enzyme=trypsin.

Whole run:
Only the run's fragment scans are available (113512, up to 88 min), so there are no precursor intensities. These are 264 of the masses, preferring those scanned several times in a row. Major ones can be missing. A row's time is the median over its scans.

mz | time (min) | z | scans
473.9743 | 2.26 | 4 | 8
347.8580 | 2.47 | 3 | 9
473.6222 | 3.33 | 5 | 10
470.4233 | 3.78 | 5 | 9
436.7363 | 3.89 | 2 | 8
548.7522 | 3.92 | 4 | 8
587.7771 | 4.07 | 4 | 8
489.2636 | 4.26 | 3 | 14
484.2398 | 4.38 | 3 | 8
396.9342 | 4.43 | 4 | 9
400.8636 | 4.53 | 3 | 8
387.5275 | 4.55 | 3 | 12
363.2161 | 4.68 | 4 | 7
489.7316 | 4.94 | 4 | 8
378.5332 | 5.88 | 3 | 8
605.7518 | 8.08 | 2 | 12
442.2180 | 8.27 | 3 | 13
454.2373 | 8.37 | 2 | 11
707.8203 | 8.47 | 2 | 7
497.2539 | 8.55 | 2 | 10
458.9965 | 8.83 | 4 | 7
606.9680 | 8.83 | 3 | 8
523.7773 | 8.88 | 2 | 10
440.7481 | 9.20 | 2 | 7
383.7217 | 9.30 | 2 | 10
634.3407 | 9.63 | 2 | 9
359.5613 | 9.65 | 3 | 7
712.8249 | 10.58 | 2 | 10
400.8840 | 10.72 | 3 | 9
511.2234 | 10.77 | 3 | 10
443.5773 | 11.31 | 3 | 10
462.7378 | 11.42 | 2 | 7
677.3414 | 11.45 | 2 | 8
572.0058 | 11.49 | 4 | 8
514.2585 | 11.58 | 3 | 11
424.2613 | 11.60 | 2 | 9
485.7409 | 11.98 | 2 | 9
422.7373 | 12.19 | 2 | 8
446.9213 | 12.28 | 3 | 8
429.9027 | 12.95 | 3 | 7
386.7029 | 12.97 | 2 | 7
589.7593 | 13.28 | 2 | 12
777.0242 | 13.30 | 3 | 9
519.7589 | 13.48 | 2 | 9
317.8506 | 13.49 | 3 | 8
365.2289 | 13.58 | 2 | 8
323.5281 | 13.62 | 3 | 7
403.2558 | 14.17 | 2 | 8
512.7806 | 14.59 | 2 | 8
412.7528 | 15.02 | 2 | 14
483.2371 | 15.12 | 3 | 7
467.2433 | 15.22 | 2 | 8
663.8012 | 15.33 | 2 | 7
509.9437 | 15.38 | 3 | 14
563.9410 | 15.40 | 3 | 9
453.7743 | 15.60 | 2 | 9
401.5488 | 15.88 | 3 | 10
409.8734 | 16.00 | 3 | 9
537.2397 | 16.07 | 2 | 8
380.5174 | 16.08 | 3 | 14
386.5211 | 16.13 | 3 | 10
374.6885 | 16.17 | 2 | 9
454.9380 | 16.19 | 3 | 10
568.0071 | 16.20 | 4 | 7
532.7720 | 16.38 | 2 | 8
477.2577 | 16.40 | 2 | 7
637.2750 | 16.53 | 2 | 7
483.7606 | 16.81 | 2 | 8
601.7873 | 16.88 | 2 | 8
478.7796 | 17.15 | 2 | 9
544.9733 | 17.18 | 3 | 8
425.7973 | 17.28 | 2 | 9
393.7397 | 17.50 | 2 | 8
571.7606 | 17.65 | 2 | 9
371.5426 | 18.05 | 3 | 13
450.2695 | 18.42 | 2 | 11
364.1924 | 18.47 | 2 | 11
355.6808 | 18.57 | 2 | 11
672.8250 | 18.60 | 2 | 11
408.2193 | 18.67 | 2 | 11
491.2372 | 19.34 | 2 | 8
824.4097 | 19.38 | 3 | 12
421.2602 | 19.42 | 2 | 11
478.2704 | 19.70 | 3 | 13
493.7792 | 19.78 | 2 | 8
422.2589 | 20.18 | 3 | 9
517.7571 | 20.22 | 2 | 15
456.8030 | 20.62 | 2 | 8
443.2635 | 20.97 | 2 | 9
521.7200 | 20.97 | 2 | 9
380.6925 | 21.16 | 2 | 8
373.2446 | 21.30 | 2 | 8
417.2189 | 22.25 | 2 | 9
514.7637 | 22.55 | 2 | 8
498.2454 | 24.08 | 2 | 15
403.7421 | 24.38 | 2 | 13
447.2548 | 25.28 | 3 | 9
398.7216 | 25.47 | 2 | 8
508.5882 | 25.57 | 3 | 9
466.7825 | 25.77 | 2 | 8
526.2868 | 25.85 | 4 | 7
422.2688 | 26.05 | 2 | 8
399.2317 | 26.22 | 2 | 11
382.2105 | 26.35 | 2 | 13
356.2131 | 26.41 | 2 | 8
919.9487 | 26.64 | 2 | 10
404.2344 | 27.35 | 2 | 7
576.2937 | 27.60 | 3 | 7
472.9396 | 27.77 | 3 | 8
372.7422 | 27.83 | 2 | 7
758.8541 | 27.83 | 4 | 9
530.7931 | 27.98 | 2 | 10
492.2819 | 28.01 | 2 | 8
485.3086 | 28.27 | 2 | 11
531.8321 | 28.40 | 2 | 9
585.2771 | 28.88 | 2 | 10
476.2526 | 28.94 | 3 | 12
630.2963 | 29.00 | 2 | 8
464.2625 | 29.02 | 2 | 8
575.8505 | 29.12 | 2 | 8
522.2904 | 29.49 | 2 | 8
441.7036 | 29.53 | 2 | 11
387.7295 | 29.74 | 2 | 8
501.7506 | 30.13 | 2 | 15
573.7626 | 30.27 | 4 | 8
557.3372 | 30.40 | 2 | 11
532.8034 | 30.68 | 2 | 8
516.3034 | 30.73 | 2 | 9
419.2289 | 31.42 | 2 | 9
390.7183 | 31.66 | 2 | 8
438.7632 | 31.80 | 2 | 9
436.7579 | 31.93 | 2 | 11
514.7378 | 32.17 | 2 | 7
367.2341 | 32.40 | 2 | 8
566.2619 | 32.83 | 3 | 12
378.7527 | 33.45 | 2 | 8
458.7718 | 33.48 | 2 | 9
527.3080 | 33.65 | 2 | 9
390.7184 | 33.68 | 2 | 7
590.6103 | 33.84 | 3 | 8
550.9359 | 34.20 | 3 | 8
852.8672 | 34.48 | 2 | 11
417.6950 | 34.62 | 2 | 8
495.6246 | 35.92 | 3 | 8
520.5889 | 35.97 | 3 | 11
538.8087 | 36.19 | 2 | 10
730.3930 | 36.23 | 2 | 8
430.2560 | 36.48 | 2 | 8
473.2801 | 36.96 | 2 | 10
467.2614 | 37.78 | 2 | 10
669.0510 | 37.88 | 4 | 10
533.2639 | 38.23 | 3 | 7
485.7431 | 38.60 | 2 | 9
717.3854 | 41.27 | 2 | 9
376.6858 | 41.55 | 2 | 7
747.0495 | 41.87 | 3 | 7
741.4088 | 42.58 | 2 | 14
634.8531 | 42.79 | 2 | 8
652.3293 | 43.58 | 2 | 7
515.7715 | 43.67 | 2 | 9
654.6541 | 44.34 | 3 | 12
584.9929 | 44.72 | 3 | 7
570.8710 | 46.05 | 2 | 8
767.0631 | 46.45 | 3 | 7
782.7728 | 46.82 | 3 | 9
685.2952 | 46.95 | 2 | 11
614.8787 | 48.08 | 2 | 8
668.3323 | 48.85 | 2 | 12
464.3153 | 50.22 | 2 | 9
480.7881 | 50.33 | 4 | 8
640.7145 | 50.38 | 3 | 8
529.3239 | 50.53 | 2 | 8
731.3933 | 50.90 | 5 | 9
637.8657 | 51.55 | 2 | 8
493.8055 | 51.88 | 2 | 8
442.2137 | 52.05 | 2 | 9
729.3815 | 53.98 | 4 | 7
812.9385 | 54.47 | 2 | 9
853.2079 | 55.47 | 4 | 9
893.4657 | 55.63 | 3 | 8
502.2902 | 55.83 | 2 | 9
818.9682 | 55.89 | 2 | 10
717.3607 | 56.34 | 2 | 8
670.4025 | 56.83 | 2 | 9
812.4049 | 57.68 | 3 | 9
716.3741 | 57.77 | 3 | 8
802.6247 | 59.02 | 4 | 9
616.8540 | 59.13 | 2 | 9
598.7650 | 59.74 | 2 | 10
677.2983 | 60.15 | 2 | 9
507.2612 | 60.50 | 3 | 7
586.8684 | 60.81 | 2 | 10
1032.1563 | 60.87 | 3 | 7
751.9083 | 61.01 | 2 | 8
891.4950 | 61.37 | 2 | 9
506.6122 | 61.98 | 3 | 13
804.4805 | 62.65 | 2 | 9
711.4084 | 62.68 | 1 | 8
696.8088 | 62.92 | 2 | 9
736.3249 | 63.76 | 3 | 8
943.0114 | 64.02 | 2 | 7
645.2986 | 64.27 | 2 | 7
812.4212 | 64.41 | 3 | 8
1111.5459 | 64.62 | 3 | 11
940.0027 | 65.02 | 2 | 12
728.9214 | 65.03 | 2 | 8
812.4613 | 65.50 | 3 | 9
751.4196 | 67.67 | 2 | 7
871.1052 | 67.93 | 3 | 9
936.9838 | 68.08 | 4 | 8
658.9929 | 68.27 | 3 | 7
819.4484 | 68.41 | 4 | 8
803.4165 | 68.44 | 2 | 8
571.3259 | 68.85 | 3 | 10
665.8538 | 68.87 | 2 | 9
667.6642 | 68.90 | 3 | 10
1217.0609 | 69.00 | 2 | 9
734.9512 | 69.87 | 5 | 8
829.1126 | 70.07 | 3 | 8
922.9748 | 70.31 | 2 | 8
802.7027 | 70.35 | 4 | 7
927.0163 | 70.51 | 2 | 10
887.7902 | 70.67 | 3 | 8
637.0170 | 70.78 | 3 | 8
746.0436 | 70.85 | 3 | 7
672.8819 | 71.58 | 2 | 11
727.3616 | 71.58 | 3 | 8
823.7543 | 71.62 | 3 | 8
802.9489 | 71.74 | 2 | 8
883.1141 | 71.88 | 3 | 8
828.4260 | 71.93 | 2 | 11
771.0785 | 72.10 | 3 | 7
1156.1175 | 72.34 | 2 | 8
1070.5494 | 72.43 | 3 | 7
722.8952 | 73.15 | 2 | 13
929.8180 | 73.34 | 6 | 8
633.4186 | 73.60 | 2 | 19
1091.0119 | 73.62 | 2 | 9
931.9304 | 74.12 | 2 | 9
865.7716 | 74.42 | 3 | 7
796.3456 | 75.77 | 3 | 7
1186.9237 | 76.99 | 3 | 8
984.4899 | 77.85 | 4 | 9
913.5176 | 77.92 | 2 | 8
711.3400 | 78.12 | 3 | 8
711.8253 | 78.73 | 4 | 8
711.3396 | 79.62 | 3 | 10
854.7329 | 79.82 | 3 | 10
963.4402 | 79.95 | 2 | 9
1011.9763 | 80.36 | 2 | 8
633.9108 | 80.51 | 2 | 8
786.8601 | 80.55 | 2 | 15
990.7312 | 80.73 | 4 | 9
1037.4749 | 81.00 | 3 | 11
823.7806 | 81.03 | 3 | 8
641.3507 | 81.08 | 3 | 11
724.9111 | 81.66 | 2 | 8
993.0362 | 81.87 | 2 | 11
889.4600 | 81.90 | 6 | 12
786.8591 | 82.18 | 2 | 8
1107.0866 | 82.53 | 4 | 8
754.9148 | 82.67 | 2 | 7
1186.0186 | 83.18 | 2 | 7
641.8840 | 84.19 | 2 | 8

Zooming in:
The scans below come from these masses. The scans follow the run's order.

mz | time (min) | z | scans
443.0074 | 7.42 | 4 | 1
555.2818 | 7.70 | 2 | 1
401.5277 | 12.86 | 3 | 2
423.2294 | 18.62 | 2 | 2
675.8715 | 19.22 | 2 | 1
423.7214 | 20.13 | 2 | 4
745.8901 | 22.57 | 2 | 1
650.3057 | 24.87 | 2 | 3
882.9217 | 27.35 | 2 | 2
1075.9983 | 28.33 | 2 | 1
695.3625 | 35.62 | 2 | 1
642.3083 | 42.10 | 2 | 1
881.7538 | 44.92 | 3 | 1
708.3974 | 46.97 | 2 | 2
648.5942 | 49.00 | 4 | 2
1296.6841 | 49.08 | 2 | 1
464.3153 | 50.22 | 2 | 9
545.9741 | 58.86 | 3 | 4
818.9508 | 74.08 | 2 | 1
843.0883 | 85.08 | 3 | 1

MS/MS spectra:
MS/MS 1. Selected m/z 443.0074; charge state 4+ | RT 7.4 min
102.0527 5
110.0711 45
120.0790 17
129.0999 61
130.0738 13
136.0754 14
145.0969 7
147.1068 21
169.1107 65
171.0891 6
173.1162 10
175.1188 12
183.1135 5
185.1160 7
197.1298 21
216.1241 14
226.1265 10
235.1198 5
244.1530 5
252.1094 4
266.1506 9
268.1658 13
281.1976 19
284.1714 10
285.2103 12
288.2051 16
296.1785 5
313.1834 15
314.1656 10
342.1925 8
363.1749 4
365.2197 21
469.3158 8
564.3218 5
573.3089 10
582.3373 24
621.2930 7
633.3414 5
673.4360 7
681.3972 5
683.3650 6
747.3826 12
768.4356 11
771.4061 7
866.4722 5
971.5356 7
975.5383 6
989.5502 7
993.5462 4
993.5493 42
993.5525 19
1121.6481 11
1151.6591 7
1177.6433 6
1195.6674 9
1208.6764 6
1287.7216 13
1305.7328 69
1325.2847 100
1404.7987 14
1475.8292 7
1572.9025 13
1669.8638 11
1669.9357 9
Peak identities: 110.07 H immonium, 197.13 b2, 266.15 internal-PPA, 268.17 internal-PAV, 284.17 y2, 365.22 b4, 582.34 y5, 681.40 y6, 768.44 y7, 975.54 y9-H2O, 993.55 y9, 1121.65 y10, 1208.68 y11, 1287.72 y12-H2O, 1305.73 y12, 1404.80 y13, 1475.83 y14, 1572.90 y15, 1669.94 y16
Likeliest peptide: VPPAVPSKPQSVGLQHK
Posterior probability: 99%

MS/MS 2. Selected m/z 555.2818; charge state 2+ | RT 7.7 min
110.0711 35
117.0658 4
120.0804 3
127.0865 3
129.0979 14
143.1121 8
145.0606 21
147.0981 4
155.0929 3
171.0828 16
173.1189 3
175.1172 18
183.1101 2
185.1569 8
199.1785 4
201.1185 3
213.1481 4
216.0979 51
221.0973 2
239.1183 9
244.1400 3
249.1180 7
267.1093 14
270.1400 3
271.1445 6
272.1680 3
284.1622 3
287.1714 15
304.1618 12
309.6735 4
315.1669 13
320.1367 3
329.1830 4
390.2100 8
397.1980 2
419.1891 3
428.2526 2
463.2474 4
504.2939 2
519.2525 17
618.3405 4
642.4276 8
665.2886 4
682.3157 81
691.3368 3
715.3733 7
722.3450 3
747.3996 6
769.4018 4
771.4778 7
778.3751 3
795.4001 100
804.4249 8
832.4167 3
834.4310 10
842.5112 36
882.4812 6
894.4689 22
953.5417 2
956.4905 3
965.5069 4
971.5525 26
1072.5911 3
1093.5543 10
Peak identities: 117.07 a2, 145.06 b2, 175.12 y1, 216.10 b3, 287.17 a4, 315.17 b4, 390.21 y3, 428.25 b5, 519.25 y4, 665.29 y5-NH3, 682.32 y5, 778.38 y6-NH3, 795.40 y6, 894.47 y7, 965.51 y8
Likeliest peptide: SGAVLYENTR
Posterior probability: 99%
Looks chimeric with: HEAEGVVIVR, charge 2, m/z 554.81; its peaks: 267.11 b2, 642.43 y6, 722.35 b7, 771.48 y7, 842.51 y8, 971.55 y9

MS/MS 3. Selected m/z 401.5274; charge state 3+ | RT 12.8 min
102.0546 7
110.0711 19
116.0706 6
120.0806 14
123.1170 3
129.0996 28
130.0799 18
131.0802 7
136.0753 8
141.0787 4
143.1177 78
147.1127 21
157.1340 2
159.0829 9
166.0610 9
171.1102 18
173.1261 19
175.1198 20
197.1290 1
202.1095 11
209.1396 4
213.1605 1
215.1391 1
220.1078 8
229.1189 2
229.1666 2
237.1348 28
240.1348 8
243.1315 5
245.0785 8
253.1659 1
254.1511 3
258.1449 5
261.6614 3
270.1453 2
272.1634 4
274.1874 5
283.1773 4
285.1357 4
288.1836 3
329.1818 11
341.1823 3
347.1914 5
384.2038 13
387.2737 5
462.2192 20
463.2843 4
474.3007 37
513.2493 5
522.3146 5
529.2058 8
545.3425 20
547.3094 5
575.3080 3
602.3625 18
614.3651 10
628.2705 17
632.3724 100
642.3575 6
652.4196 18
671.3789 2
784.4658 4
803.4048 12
Peak identities: 102.05 E immonium, 110.07 H immonium, 120.08 F immonium, 147.11 y1, 209.14 a2, 237.13 b2, 329.18 y3-H2O, 347.19 y3, 384.20 b3, 462.22 y4, 513.25 b4, 529.21 internal-HFED, 575.31 y5, 628.27 b5
Likeliest peptide: VHFEDLDEAK
Posterior probability: 99%

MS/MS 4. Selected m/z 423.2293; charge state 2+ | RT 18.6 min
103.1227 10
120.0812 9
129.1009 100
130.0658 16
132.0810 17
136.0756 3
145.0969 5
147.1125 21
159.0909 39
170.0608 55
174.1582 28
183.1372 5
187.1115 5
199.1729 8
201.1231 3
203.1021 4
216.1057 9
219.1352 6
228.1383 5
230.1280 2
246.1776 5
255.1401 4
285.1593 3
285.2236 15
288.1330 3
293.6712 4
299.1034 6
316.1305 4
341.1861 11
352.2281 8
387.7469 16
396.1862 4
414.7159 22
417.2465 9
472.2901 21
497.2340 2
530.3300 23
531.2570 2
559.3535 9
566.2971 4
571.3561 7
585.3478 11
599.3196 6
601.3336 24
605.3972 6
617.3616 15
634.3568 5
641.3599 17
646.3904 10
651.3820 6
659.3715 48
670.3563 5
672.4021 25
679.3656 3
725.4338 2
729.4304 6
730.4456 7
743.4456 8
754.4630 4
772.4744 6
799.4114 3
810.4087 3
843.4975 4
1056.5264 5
Peak identities: 129.10 y1-H2O, 147.11 y1, 159.09 W immonium, 246.18 y2, 288.13 a2, 316.13 b2, 414.72 p-NH3++, 417.25 y4, 530.33 y5, 641.36 y6-H2O, 659.37 y6
Likeliest peptide: WEINGVK
Posterior probability: 98%

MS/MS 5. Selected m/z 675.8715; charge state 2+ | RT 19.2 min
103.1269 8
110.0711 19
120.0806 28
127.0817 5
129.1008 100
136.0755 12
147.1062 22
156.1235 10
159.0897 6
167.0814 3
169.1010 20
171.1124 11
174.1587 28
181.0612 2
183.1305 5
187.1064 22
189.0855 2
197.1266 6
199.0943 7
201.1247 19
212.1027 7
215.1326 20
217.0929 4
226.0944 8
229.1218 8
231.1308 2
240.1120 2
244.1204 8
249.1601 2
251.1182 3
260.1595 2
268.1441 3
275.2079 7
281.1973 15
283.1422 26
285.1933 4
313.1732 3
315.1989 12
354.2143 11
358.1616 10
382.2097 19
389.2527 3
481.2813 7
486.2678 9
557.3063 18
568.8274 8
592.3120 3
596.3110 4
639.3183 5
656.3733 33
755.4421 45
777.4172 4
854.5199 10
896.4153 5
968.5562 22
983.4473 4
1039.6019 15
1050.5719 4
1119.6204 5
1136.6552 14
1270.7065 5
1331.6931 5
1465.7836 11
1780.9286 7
Peak identities: 187.11 a2, 201.12 y2-NH3, 283.14 internal-PAN, 315.20 y3, 382.21 internal-VPAN, 481.28 internal-PANVV, 486.27 y5, 557.31 y6, 568.83 y12++, 596.31 b6, 656.37 y7, 755.44 y8, 777.42 b8-NH3, 854.52 y9, 968.56 y10, 1039.60 y11, 1119.62 y12-NH3, 1136.66 y12
Likeliest peptide: DVPANVVVAGNPAK
Posterior probability: 99%

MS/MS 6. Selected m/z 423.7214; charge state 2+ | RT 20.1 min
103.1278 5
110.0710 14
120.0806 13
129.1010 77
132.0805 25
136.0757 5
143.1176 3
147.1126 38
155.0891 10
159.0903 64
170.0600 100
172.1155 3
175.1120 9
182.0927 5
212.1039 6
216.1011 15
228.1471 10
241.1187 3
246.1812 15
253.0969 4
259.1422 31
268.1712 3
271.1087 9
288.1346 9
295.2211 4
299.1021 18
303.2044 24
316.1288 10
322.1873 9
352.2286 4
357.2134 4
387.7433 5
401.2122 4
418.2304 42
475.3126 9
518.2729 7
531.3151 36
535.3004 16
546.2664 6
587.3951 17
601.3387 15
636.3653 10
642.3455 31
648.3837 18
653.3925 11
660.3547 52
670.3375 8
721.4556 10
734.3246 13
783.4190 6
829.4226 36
Relative to scan 4, this peptide measures about 0.98 Da heavier. Shared peaks include scan 4's b2, y1 and y2. Shifted by that mass: that scan's y4 to 418.23, y5 to 531.32, y6 to 660.35.
Peak identities: 129.10 y1-H2O, 147.11 y1, 159.09 W immonium, 246.18 y2, 288.13 a2, 303.20 y3, 316.13 b2, 401.21 a3, 418.23 y4, 531.32 y5, 642.35 y6-H2O, 660.35 y6
Likeliest peptide: WEIN(+0.98)GVK
Posterior probability: 99%

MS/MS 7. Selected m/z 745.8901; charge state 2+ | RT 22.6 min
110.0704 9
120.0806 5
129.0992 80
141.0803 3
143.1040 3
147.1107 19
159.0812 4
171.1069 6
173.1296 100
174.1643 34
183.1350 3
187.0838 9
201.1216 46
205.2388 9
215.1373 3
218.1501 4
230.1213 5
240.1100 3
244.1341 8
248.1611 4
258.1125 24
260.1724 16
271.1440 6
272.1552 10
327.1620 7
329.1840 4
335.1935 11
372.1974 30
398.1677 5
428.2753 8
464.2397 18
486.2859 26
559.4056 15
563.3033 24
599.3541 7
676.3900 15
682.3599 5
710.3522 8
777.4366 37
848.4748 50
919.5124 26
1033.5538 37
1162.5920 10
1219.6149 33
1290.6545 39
Peak identities: 147.11 y1, 173.13 a2, 201.12 b2, 215.14 internal-TI, 248.16 y2, 329.18 b4, 335.19 y3, 464.24 y4, 563.30 y5, 676.39 y6, 777.44 y7, 848.47 y8, 919.51 y9, 1033.55 y10, 1162.59 y11, 1219.61 y12, 1290.65 y13
Likeliest peptide: SIAGENAATIVQ(+0.98)STK
Posterior probability: 99%

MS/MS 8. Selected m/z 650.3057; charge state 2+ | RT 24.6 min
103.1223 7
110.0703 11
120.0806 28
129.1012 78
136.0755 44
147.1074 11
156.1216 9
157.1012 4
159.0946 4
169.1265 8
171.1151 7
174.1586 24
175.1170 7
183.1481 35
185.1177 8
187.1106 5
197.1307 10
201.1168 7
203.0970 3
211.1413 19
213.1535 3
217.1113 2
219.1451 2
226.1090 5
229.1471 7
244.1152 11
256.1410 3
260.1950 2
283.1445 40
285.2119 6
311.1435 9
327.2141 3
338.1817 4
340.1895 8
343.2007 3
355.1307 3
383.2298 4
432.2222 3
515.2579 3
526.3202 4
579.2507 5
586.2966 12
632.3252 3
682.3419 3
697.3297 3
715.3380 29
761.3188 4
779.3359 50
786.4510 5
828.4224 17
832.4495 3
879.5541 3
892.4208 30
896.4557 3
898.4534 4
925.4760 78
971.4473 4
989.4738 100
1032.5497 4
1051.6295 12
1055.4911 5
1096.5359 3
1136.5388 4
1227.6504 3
Peak identities: 120.08 F immonium, 136.08 Y immonium, 175.12 y1, 283.14 a2, 311.14 b2, 340.19 internal-PLE, 432.22 y3, 515.26 y4-CH4SO, 579.25 y4, 586.30 y5-CH4SO, 715.34 y6-CH4SO, 761.32 y6-H2O, 779.34 y6, 828.42 y7-CH4SO, 892.42 y7, 925.48 y8-CH4SO, 971.45 y8-H2O, 989.47 y8, 1136.54 y9
Likeliest peptide: YFPLEAM(+15.99)QER
Posterior probability: 99%

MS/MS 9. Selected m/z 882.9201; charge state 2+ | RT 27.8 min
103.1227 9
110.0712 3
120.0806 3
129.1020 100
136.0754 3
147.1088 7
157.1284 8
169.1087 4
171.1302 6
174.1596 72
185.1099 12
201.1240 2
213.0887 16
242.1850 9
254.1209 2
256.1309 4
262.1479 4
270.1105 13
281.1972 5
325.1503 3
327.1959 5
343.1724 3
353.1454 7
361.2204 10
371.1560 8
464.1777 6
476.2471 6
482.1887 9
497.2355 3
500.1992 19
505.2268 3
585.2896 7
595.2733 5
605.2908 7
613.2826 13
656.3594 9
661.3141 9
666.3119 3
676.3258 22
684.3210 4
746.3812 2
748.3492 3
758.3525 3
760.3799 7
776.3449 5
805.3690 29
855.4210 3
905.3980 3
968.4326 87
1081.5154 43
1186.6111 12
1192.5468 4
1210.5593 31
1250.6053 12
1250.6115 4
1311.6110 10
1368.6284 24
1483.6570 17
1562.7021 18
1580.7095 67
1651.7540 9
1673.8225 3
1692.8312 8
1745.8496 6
Peak identities: no ion series assigned
Likeliest peptide: unknown

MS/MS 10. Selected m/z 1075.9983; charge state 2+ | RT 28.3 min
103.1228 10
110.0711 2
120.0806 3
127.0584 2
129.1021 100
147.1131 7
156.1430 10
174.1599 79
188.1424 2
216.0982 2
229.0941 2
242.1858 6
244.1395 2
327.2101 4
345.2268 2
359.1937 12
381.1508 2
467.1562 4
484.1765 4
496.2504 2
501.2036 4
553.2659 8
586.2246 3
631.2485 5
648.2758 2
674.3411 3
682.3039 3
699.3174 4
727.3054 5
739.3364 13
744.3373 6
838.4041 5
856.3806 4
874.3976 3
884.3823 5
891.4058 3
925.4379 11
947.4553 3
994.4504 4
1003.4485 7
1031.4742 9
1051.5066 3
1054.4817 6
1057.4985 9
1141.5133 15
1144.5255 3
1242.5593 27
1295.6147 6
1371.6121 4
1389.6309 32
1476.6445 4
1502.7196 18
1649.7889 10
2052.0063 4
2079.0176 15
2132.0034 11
Peak identities: 110.07 H immonium, 120.08 F immonium, 129.10 y1-H2O, 147.11 y1, 359.19 y3, 381.15 internal-GEGH, 484.18 b5-NH3, 496.25 y4, 501.20 b5, 553.27 y5, 631.25 b6-NH3, 648.28 b6, 739.34 y7, 744.34 b7-NH3, 838.40 y8, 891.41 b8-NH3, 925.44 y9, 1054.48 y10, 1141.51 y11, 1242.56 y12, 1371.61 y13-H2O, 1389.63 y13, 1502.72 y14, 1649.79 y15
Likeliest peptide: GNNNTFLFTSESVGEGHPDK picked at isotope +1
Posterior probability: 99%

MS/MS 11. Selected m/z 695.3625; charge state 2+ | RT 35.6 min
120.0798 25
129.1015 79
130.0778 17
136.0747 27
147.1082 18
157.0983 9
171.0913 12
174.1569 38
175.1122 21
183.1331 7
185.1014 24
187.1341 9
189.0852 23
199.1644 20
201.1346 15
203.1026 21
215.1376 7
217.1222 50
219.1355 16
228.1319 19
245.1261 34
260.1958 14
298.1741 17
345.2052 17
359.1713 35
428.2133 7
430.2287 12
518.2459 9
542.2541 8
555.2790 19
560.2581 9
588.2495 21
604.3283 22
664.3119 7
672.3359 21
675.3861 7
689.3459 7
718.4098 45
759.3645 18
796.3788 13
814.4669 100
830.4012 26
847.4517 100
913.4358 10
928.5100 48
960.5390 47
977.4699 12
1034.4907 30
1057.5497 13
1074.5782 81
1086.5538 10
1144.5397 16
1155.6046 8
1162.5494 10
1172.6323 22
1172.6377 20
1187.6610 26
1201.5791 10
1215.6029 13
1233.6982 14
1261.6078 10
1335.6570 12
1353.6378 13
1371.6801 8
Peak identities: 120.08 F immonium, 129.10 y1-H2O, 189.09 a2, 260.20 y2, 604.33 y5, 814.47 y7, 928.51 y8, 1155.60 y10-NH3, 1172.63 y10
Likeliest peptide: SEPFNPITQDIK picked at isotope +1
Posterior probability: 80%

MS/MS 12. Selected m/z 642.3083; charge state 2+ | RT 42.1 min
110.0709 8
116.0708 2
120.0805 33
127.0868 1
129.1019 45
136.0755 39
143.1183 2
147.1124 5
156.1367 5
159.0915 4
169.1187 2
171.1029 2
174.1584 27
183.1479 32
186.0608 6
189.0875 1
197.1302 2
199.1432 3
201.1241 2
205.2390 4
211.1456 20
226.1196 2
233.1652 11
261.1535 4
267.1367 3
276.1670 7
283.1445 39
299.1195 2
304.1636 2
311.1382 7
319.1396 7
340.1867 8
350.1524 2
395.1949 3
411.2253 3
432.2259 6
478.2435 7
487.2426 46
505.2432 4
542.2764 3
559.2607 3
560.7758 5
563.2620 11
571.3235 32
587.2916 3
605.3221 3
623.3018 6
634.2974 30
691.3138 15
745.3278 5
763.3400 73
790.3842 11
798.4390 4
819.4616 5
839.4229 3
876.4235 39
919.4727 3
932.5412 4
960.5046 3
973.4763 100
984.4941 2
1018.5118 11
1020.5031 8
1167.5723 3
Compared with scan 8, the neutral mass is about 15.99 Da lighter. The peaks in common include scan 8's b2. Moved by the same mass: that scan's y4 to 563.26, y6 to 763.34, y7 to 876.42, y8 to 973.48.
Peak identities: 120.08 F immonium, 136.08 Y immonium, 183.15 internal-PL-CO, 211.15 internal-PL, 283.14 a2, 304.16 y2, 311.14 b2, 340.19 internal-PLE, 411.23 internal-PLEA, 487.24 y8++, 560.78 y9++, 563.26 y4, 634.30 y5, 745.33 y6-H2O, 763.34 y6, 876.42 y7, 973.48 y8
Likeliest peptide: YFPLEAMQER
Posterior probability: 99%

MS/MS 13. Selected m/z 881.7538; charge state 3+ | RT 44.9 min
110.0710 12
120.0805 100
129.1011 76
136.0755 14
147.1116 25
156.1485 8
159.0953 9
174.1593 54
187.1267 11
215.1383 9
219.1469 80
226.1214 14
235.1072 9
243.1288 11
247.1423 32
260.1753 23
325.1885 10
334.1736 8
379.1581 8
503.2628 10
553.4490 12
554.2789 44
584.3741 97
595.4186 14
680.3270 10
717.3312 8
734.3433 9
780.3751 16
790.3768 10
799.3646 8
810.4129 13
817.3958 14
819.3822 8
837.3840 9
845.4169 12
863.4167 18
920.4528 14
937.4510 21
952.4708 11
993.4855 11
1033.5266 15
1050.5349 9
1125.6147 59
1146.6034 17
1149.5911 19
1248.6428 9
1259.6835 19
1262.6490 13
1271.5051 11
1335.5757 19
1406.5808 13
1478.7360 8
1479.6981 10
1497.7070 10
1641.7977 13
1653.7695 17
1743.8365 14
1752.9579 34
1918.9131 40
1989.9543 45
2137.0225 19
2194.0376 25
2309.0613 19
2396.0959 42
Peak identities: 110.07 H immonium, 120.08 F immonium, 129.10 y1-H2O, 136.08 Y immonium, 147.11 y1, 219.15 a2, 235.11 internal-FS, 247.14 b2, 325.19 internal-PQV, 334.17 b3, 584.37 y5, 799.36 y21+++, 1125.61 y10, 1262.65 y11, 1478.74 y13, 1641.80 y14, 1918.91 y16, 1989.95 y17, 2137.02 y18, 2194.04 y19, 2309.06 y20, 2396.10 y21
Likeliest peptide: VFSN(+0.98)GFAYNYSEHPELSDPQVLK picked at isotope +1
Posterior probability: 85%

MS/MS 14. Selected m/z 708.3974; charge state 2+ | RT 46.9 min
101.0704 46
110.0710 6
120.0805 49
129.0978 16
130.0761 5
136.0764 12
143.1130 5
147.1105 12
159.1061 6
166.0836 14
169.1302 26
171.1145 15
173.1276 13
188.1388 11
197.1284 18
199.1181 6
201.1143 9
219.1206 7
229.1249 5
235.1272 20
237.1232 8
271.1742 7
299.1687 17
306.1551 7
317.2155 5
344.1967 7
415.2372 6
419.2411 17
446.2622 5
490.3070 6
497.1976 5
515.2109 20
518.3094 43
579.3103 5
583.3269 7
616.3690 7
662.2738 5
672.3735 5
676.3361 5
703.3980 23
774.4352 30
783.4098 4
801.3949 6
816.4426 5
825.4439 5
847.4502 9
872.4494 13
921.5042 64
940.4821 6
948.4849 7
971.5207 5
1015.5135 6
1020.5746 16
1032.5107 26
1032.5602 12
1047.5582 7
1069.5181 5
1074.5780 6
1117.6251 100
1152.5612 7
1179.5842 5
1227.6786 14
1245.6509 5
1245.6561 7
Peak identities: 101.07 Q immonium, 120.08 F immonium, 147.11 y1, 171.11 b2, 197.13 internal-PV, 271.17 a3, 299.17 b3, 317.22 y3, 344.20 internal-PVF, 415.24 internal-PVFA, 446.26 y4, 616.37 y6, 703.40 y7, 774.44 y8, 783.41 b8-NH3, 921.50 y9, 1020.57 y10, 1117.63 y11, 1227.68 y12-H2O
Likeliest peptide: LGQPVFASVAEAVK
Posterior probability: 99%

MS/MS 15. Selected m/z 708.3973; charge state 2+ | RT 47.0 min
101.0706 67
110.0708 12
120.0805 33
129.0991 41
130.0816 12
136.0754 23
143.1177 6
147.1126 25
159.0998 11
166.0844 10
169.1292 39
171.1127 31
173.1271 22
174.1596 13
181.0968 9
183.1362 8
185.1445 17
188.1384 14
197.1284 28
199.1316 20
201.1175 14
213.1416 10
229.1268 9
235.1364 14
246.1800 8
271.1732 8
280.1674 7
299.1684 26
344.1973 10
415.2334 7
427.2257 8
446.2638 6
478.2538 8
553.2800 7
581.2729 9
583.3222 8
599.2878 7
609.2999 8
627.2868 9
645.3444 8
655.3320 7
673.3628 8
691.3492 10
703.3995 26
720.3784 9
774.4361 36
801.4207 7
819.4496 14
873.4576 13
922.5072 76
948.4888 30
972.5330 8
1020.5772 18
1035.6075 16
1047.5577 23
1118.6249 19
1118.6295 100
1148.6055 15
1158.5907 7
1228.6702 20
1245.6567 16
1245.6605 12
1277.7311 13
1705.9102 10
Same precursor as scan 14 and at about the same time. The peaks in common include that scan's b2, b3, y1, y4, y7, y8 and y10.
Peak identities: 101.07 Q immonium, 120.08 F immonium, 143.12 a2, 147.11 y1, 171.11 b2, 246.18 y2, 271.17 a3, 299.17 b3, 344.20 internal-PVF, 415.23 internal-PVFA, 446.26 y4, 703.40 y7, 774.44 y8, 1020.58 y10, 1228.67 y12-NH3, 1245.66 y12
Likeliest peptide: LGQPVFASVAEAVK
Posterior probability: 99%

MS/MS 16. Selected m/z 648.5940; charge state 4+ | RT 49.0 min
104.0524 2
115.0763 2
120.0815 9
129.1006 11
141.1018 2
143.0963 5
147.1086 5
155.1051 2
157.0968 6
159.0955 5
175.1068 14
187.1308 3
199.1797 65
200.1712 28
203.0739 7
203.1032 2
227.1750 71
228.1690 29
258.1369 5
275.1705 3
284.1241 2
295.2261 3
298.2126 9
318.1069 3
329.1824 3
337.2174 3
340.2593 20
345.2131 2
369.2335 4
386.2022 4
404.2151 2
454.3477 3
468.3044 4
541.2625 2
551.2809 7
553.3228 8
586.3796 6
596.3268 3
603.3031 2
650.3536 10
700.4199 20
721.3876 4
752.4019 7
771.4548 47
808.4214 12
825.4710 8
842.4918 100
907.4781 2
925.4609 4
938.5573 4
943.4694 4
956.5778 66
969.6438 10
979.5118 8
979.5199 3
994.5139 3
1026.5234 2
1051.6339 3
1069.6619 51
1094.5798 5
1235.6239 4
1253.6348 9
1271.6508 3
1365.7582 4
Peak identities: 120.08 F immonium, 275.17 y2, 329.18 b3, 386.20 y3-H2O, 404.22 y3, 551.28 y4, 650.35 y5, 721.39 y6, 808.42 y7, 994.51 y9, 1094.58 b22++, 1253.63 b12-H2O, 1271.65 b12
Likeliest peptide: NLTPKPTSTTETIAAASVSAVFEQK
Posterior probability: 90%

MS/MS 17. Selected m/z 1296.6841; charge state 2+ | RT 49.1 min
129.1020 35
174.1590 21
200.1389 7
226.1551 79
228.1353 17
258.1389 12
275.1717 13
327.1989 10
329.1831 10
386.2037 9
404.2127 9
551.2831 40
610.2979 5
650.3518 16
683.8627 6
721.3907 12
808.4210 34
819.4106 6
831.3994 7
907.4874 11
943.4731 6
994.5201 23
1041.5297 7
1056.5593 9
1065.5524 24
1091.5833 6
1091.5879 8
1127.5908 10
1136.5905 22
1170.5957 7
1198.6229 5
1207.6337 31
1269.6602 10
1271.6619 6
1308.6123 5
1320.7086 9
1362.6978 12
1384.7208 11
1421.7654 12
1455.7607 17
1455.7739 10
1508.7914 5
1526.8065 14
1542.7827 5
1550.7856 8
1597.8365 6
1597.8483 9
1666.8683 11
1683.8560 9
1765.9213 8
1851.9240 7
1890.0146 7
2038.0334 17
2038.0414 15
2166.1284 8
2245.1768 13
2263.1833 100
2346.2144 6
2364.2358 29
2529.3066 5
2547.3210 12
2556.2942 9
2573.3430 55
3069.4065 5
Peak identities: 129.10 y1-H2O, 200.14 a2, 226.16 internal-PK, 228.14 b2, 275.17 y2, 329.18 b3, 386.20 y3-H2O, 404.21 y3, 551.28 y4, 650.35 y5, 683.86 b13-H2O++, 721.39 y6, 808.42 y7, 907.49 y8, 994.52 y9, 1065.55 y10, 1136.59 y11, 1170.60 b11, 1207.63 y12, 1271.66 b12, 1320.71 y13, 1384.72 b13, 1421.77 y14, 1455.77 b14, 1508.79 b15-H2O, 1526.81 b15, 1597.85 b16, 1666.87 b17-H2O, 1765.92 b18-H2O, 2038.03 y20, 2166.13 y21, 2245.18 y22-H2O, 2263.18 y22, 2346.21 y23-H2O, 2364.24 y23
Likeliest peptide: NLTPKPTSTTETIAAASVSAVFEQK picked at isotope +1
Posterior probability: 99%

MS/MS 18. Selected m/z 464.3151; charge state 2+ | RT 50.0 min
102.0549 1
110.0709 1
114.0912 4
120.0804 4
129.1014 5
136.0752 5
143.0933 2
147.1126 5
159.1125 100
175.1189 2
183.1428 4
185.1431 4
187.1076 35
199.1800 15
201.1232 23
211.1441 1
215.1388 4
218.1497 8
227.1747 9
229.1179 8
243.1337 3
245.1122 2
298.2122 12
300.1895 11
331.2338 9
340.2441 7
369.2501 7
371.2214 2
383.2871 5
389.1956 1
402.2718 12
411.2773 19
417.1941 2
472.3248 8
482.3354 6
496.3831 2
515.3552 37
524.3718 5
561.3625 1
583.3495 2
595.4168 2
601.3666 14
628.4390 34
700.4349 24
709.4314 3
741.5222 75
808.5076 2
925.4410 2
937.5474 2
Peak identities: 129.10 y1-H2O, 147.11 y1, 159.11 a2, 187.11 b2, 199.18 internal-LI-CO, 201.12 y2-NH3, 218.15 y2, 227.17 internal-LI, 298.21 internal-ILA, 300.19 b3, 331.23 y3, 369.25 internal-LALA, 402.27 y4, 515.36 y5, 628.44 y6, 741.52 y7
Likeliest peptide: SVLILALAK
Posterior probability: 99%

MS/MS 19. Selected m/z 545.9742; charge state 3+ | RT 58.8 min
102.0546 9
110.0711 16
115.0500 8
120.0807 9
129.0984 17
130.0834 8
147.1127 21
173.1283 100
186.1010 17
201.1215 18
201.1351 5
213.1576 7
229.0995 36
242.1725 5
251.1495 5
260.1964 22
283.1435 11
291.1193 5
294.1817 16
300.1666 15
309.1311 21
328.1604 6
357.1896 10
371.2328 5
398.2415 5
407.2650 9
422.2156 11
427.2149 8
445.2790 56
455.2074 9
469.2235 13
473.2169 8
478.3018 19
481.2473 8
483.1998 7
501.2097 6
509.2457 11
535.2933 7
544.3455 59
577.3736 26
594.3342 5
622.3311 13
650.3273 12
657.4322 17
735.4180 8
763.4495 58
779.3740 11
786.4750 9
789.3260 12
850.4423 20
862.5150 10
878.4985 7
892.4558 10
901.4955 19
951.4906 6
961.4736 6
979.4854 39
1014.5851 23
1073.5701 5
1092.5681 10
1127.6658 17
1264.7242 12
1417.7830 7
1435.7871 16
Peak identities: 102.05 E immonium, 110.07 H immonium, 147.11 y1, 173.13 a2, 201.12 b2, 213.16 internal-LV, 251.15 internal-HL, 260.20 y2, 309.13 internal-NGH, 371.23 y3-NH3, 398.24 internal-LVGQ, 422.22 internal-LNGH, 445.28 y4, 509.25 b5, 544.35 y5, 594.33 a6, 622.33 b6, 657.43 y6, 735.42 b7, 786.48 y7, 850.44 b8, 901.50 y8, 951.49 a9, 961.47 b9-H2O, 979.49 b9, 1014.59 y9, 1092.57 b10, 1127.67 y10, 1264.72 y11, 1417.78 y13-H2O, 1435.79 y13
Likeliest peptide: SLNGHLLDELVGQLK
Posterior probability: 99%

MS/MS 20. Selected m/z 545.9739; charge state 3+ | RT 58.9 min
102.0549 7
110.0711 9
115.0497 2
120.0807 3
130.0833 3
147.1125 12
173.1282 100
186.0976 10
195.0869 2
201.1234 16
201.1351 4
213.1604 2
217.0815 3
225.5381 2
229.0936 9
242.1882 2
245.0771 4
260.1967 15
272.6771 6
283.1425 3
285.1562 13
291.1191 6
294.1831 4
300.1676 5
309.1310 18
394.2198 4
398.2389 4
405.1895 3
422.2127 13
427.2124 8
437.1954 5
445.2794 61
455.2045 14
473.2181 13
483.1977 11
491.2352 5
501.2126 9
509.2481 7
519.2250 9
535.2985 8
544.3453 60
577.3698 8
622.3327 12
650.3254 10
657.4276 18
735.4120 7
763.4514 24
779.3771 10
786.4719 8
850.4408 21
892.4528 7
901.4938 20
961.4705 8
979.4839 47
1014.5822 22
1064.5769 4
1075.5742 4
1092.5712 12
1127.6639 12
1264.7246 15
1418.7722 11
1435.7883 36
Same precursor as scan 19 and at about the same time. Shared peaks include scan 19's y5, y6, y7, y8, y9, y10, y11 and y13.
Peak identities: 102.05 E immonium, 110.07 H immonium, 147.11 y1, 173.13 a2, 195.09 internal-GH, 201.12 b2, 213.16 internal-LV, 217.08 internal-DE-CO, 242.19 y2-H2O, 245.08 internal-DE, 260.20 y2, 272.68 y5++, 285.16 internal-LNG, 309.13 internal-NGH, 398.24 internal-LVGQ, 422.21 internal-LNGH, 445.28 y4, 491.24 b5-H2O, 509.25 b5, 544.35 y5, 622.33 b6, 657.43 y6, 735.41 b7, 786.47 y7, 850.44 b8, 901.49 y8, 961.47 b9-H2O, 979.48 b9, 1014.58 y9, 1064.58 a10, 1092.57 b10, 1127.66 y10, 1264.72 y11, 1418.77 y13-NH3, 1435.79 y13
Likeliest peptide: SLNGHLLDELVGQLK
Posterior probability: 99%

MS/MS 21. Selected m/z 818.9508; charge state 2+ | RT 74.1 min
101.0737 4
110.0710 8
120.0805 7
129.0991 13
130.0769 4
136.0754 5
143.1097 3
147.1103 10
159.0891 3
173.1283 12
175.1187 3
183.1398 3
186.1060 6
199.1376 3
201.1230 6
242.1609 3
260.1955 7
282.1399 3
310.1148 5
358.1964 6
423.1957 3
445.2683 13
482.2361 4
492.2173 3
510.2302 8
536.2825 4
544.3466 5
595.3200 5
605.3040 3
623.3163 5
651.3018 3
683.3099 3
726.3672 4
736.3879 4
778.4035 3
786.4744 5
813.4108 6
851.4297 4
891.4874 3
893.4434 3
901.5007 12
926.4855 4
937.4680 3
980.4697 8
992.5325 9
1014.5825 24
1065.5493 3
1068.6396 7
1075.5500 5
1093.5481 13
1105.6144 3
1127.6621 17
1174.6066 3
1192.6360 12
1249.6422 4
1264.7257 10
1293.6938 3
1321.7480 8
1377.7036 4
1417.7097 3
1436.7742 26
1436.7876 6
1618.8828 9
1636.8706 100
Relative to scan 19, this peptide measures about 0.99 Da heavier. The peaks in common include that scan's y1, y2, y5, y7, y8, y9, y10 and y11. Shifted by that mass: that scan's b5 to 510.23, b6 to 623.32, b7 to 736.39, b8 to 851.43, b9 to 980.47.
Peak identities: 110.07 H immonium, 147.11 y1, 173.13 a2, 201.12 b2, 260.20 y2, 310.11 internal-N(+0.98)GH, 423.20 internal-LN(+0.98)GH, 482.24 a5, 492.22 b5-H2O, 510.23 b5, 544.35 y5, 595.32 a6, 605.30 b6-H2O, 623.32 b6, 736.39 b7, 786.47 y7, 851.43 b8, 901.50 y8, 980.47 b9, 1014.58 y9, 1075.55 b10-H2O, 1093.55 b10, 1127.66 y10, 1174.61 b11-H2O, 1192.64 b11, 1249.64 b12, 1264.73 y11, 1321.75 y12, 1377.70 b13, 1436.77 y13
Likeliest peptide: SLN(+0.98)GHLLDELVGQLK
Posterior probability: 99%

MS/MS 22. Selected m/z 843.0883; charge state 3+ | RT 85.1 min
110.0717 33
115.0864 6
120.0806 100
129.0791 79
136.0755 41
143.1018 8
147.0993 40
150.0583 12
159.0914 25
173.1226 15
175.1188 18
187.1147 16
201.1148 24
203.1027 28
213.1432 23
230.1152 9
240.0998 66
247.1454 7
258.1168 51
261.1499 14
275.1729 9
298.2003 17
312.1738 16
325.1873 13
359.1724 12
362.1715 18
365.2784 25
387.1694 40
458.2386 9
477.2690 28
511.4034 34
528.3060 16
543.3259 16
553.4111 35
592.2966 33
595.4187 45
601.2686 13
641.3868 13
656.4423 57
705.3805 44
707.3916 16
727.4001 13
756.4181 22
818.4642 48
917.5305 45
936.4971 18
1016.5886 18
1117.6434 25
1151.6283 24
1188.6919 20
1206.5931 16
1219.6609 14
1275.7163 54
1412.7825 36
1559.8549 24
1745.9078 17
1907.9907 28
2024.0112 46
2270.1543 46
Peak identities: 110.07 H immonium, 120.08 F immonium, 136.08 Y immonium, 159.09 W immonium, 203.10 internal-TT, 230.12 a2, 240.10 b2-H2O, 247.15 internal-FV, 275.17 y2, 362.17 internal-FVD, 387.17 b3-H2O, 477.27 y4, 592.30 y5, 601.27 b5-H2O, 705.38 y6, 818.46 y7, 917.53 y8, 1016.59 y9, 1117.64 y10, 1188.69 y11, 1275.72 y12, 1412.78 y13, 1559.85 y14, 1745.91 y15, 2024.01 y17, 2270.15 y19
Likeliest peptide: EQFVDYWFHSATVVLLDTTQK
Posterior probability: 99%

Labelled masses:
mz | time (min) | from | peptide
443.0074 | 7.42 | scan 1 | VPPAVPSKPQSVGLQHK
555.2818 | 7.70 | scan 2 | SGAVLYENTR
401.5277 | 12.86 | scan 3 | VHFEDLDEAK
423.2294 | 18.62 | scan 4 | WEINGVK
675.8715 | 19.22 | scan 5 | DVPANVVVAGNPAK
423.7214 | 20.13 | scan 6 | WEIN(+0.98)GVK
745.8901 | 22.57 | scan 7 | SIAGENAATIVQ(+0.98)STK
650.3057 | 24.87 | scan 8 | YFPLEAM(+15.99)QER
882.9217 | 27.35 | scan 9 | unlabelled
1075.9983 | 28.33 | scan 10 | GNNNTFLFTSESVGEGHPDK picked at isotope +1
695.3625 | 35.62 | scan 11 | SEPFNPITQDIK picked at isotope +1 (uncertain)
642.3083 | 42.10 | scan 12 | YFPLEAMQER
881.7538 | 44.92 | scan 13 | VFSN(+0.98)GFAYNYSEHPELSDPQVLK picked at isotope +1
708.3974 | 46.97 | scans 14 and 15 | LGQPVFASVAEAVK
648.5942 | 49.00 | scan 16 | NLTPKPTSTTETIAAASVSAVFEQK
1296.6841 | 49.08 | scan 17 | NLTPKPTSTTETIAAASVSAVFEQK picked at isotope +1
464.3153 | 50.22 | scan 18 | SVLILALAK
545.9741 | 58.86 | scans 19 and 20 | SLNGHLLDELVGQLK
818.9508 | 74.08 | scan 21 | SLN(+0.98)GHLLDELVGQLK
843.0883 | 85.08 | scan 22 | EQFVDYWFHSATVVLLDTTQK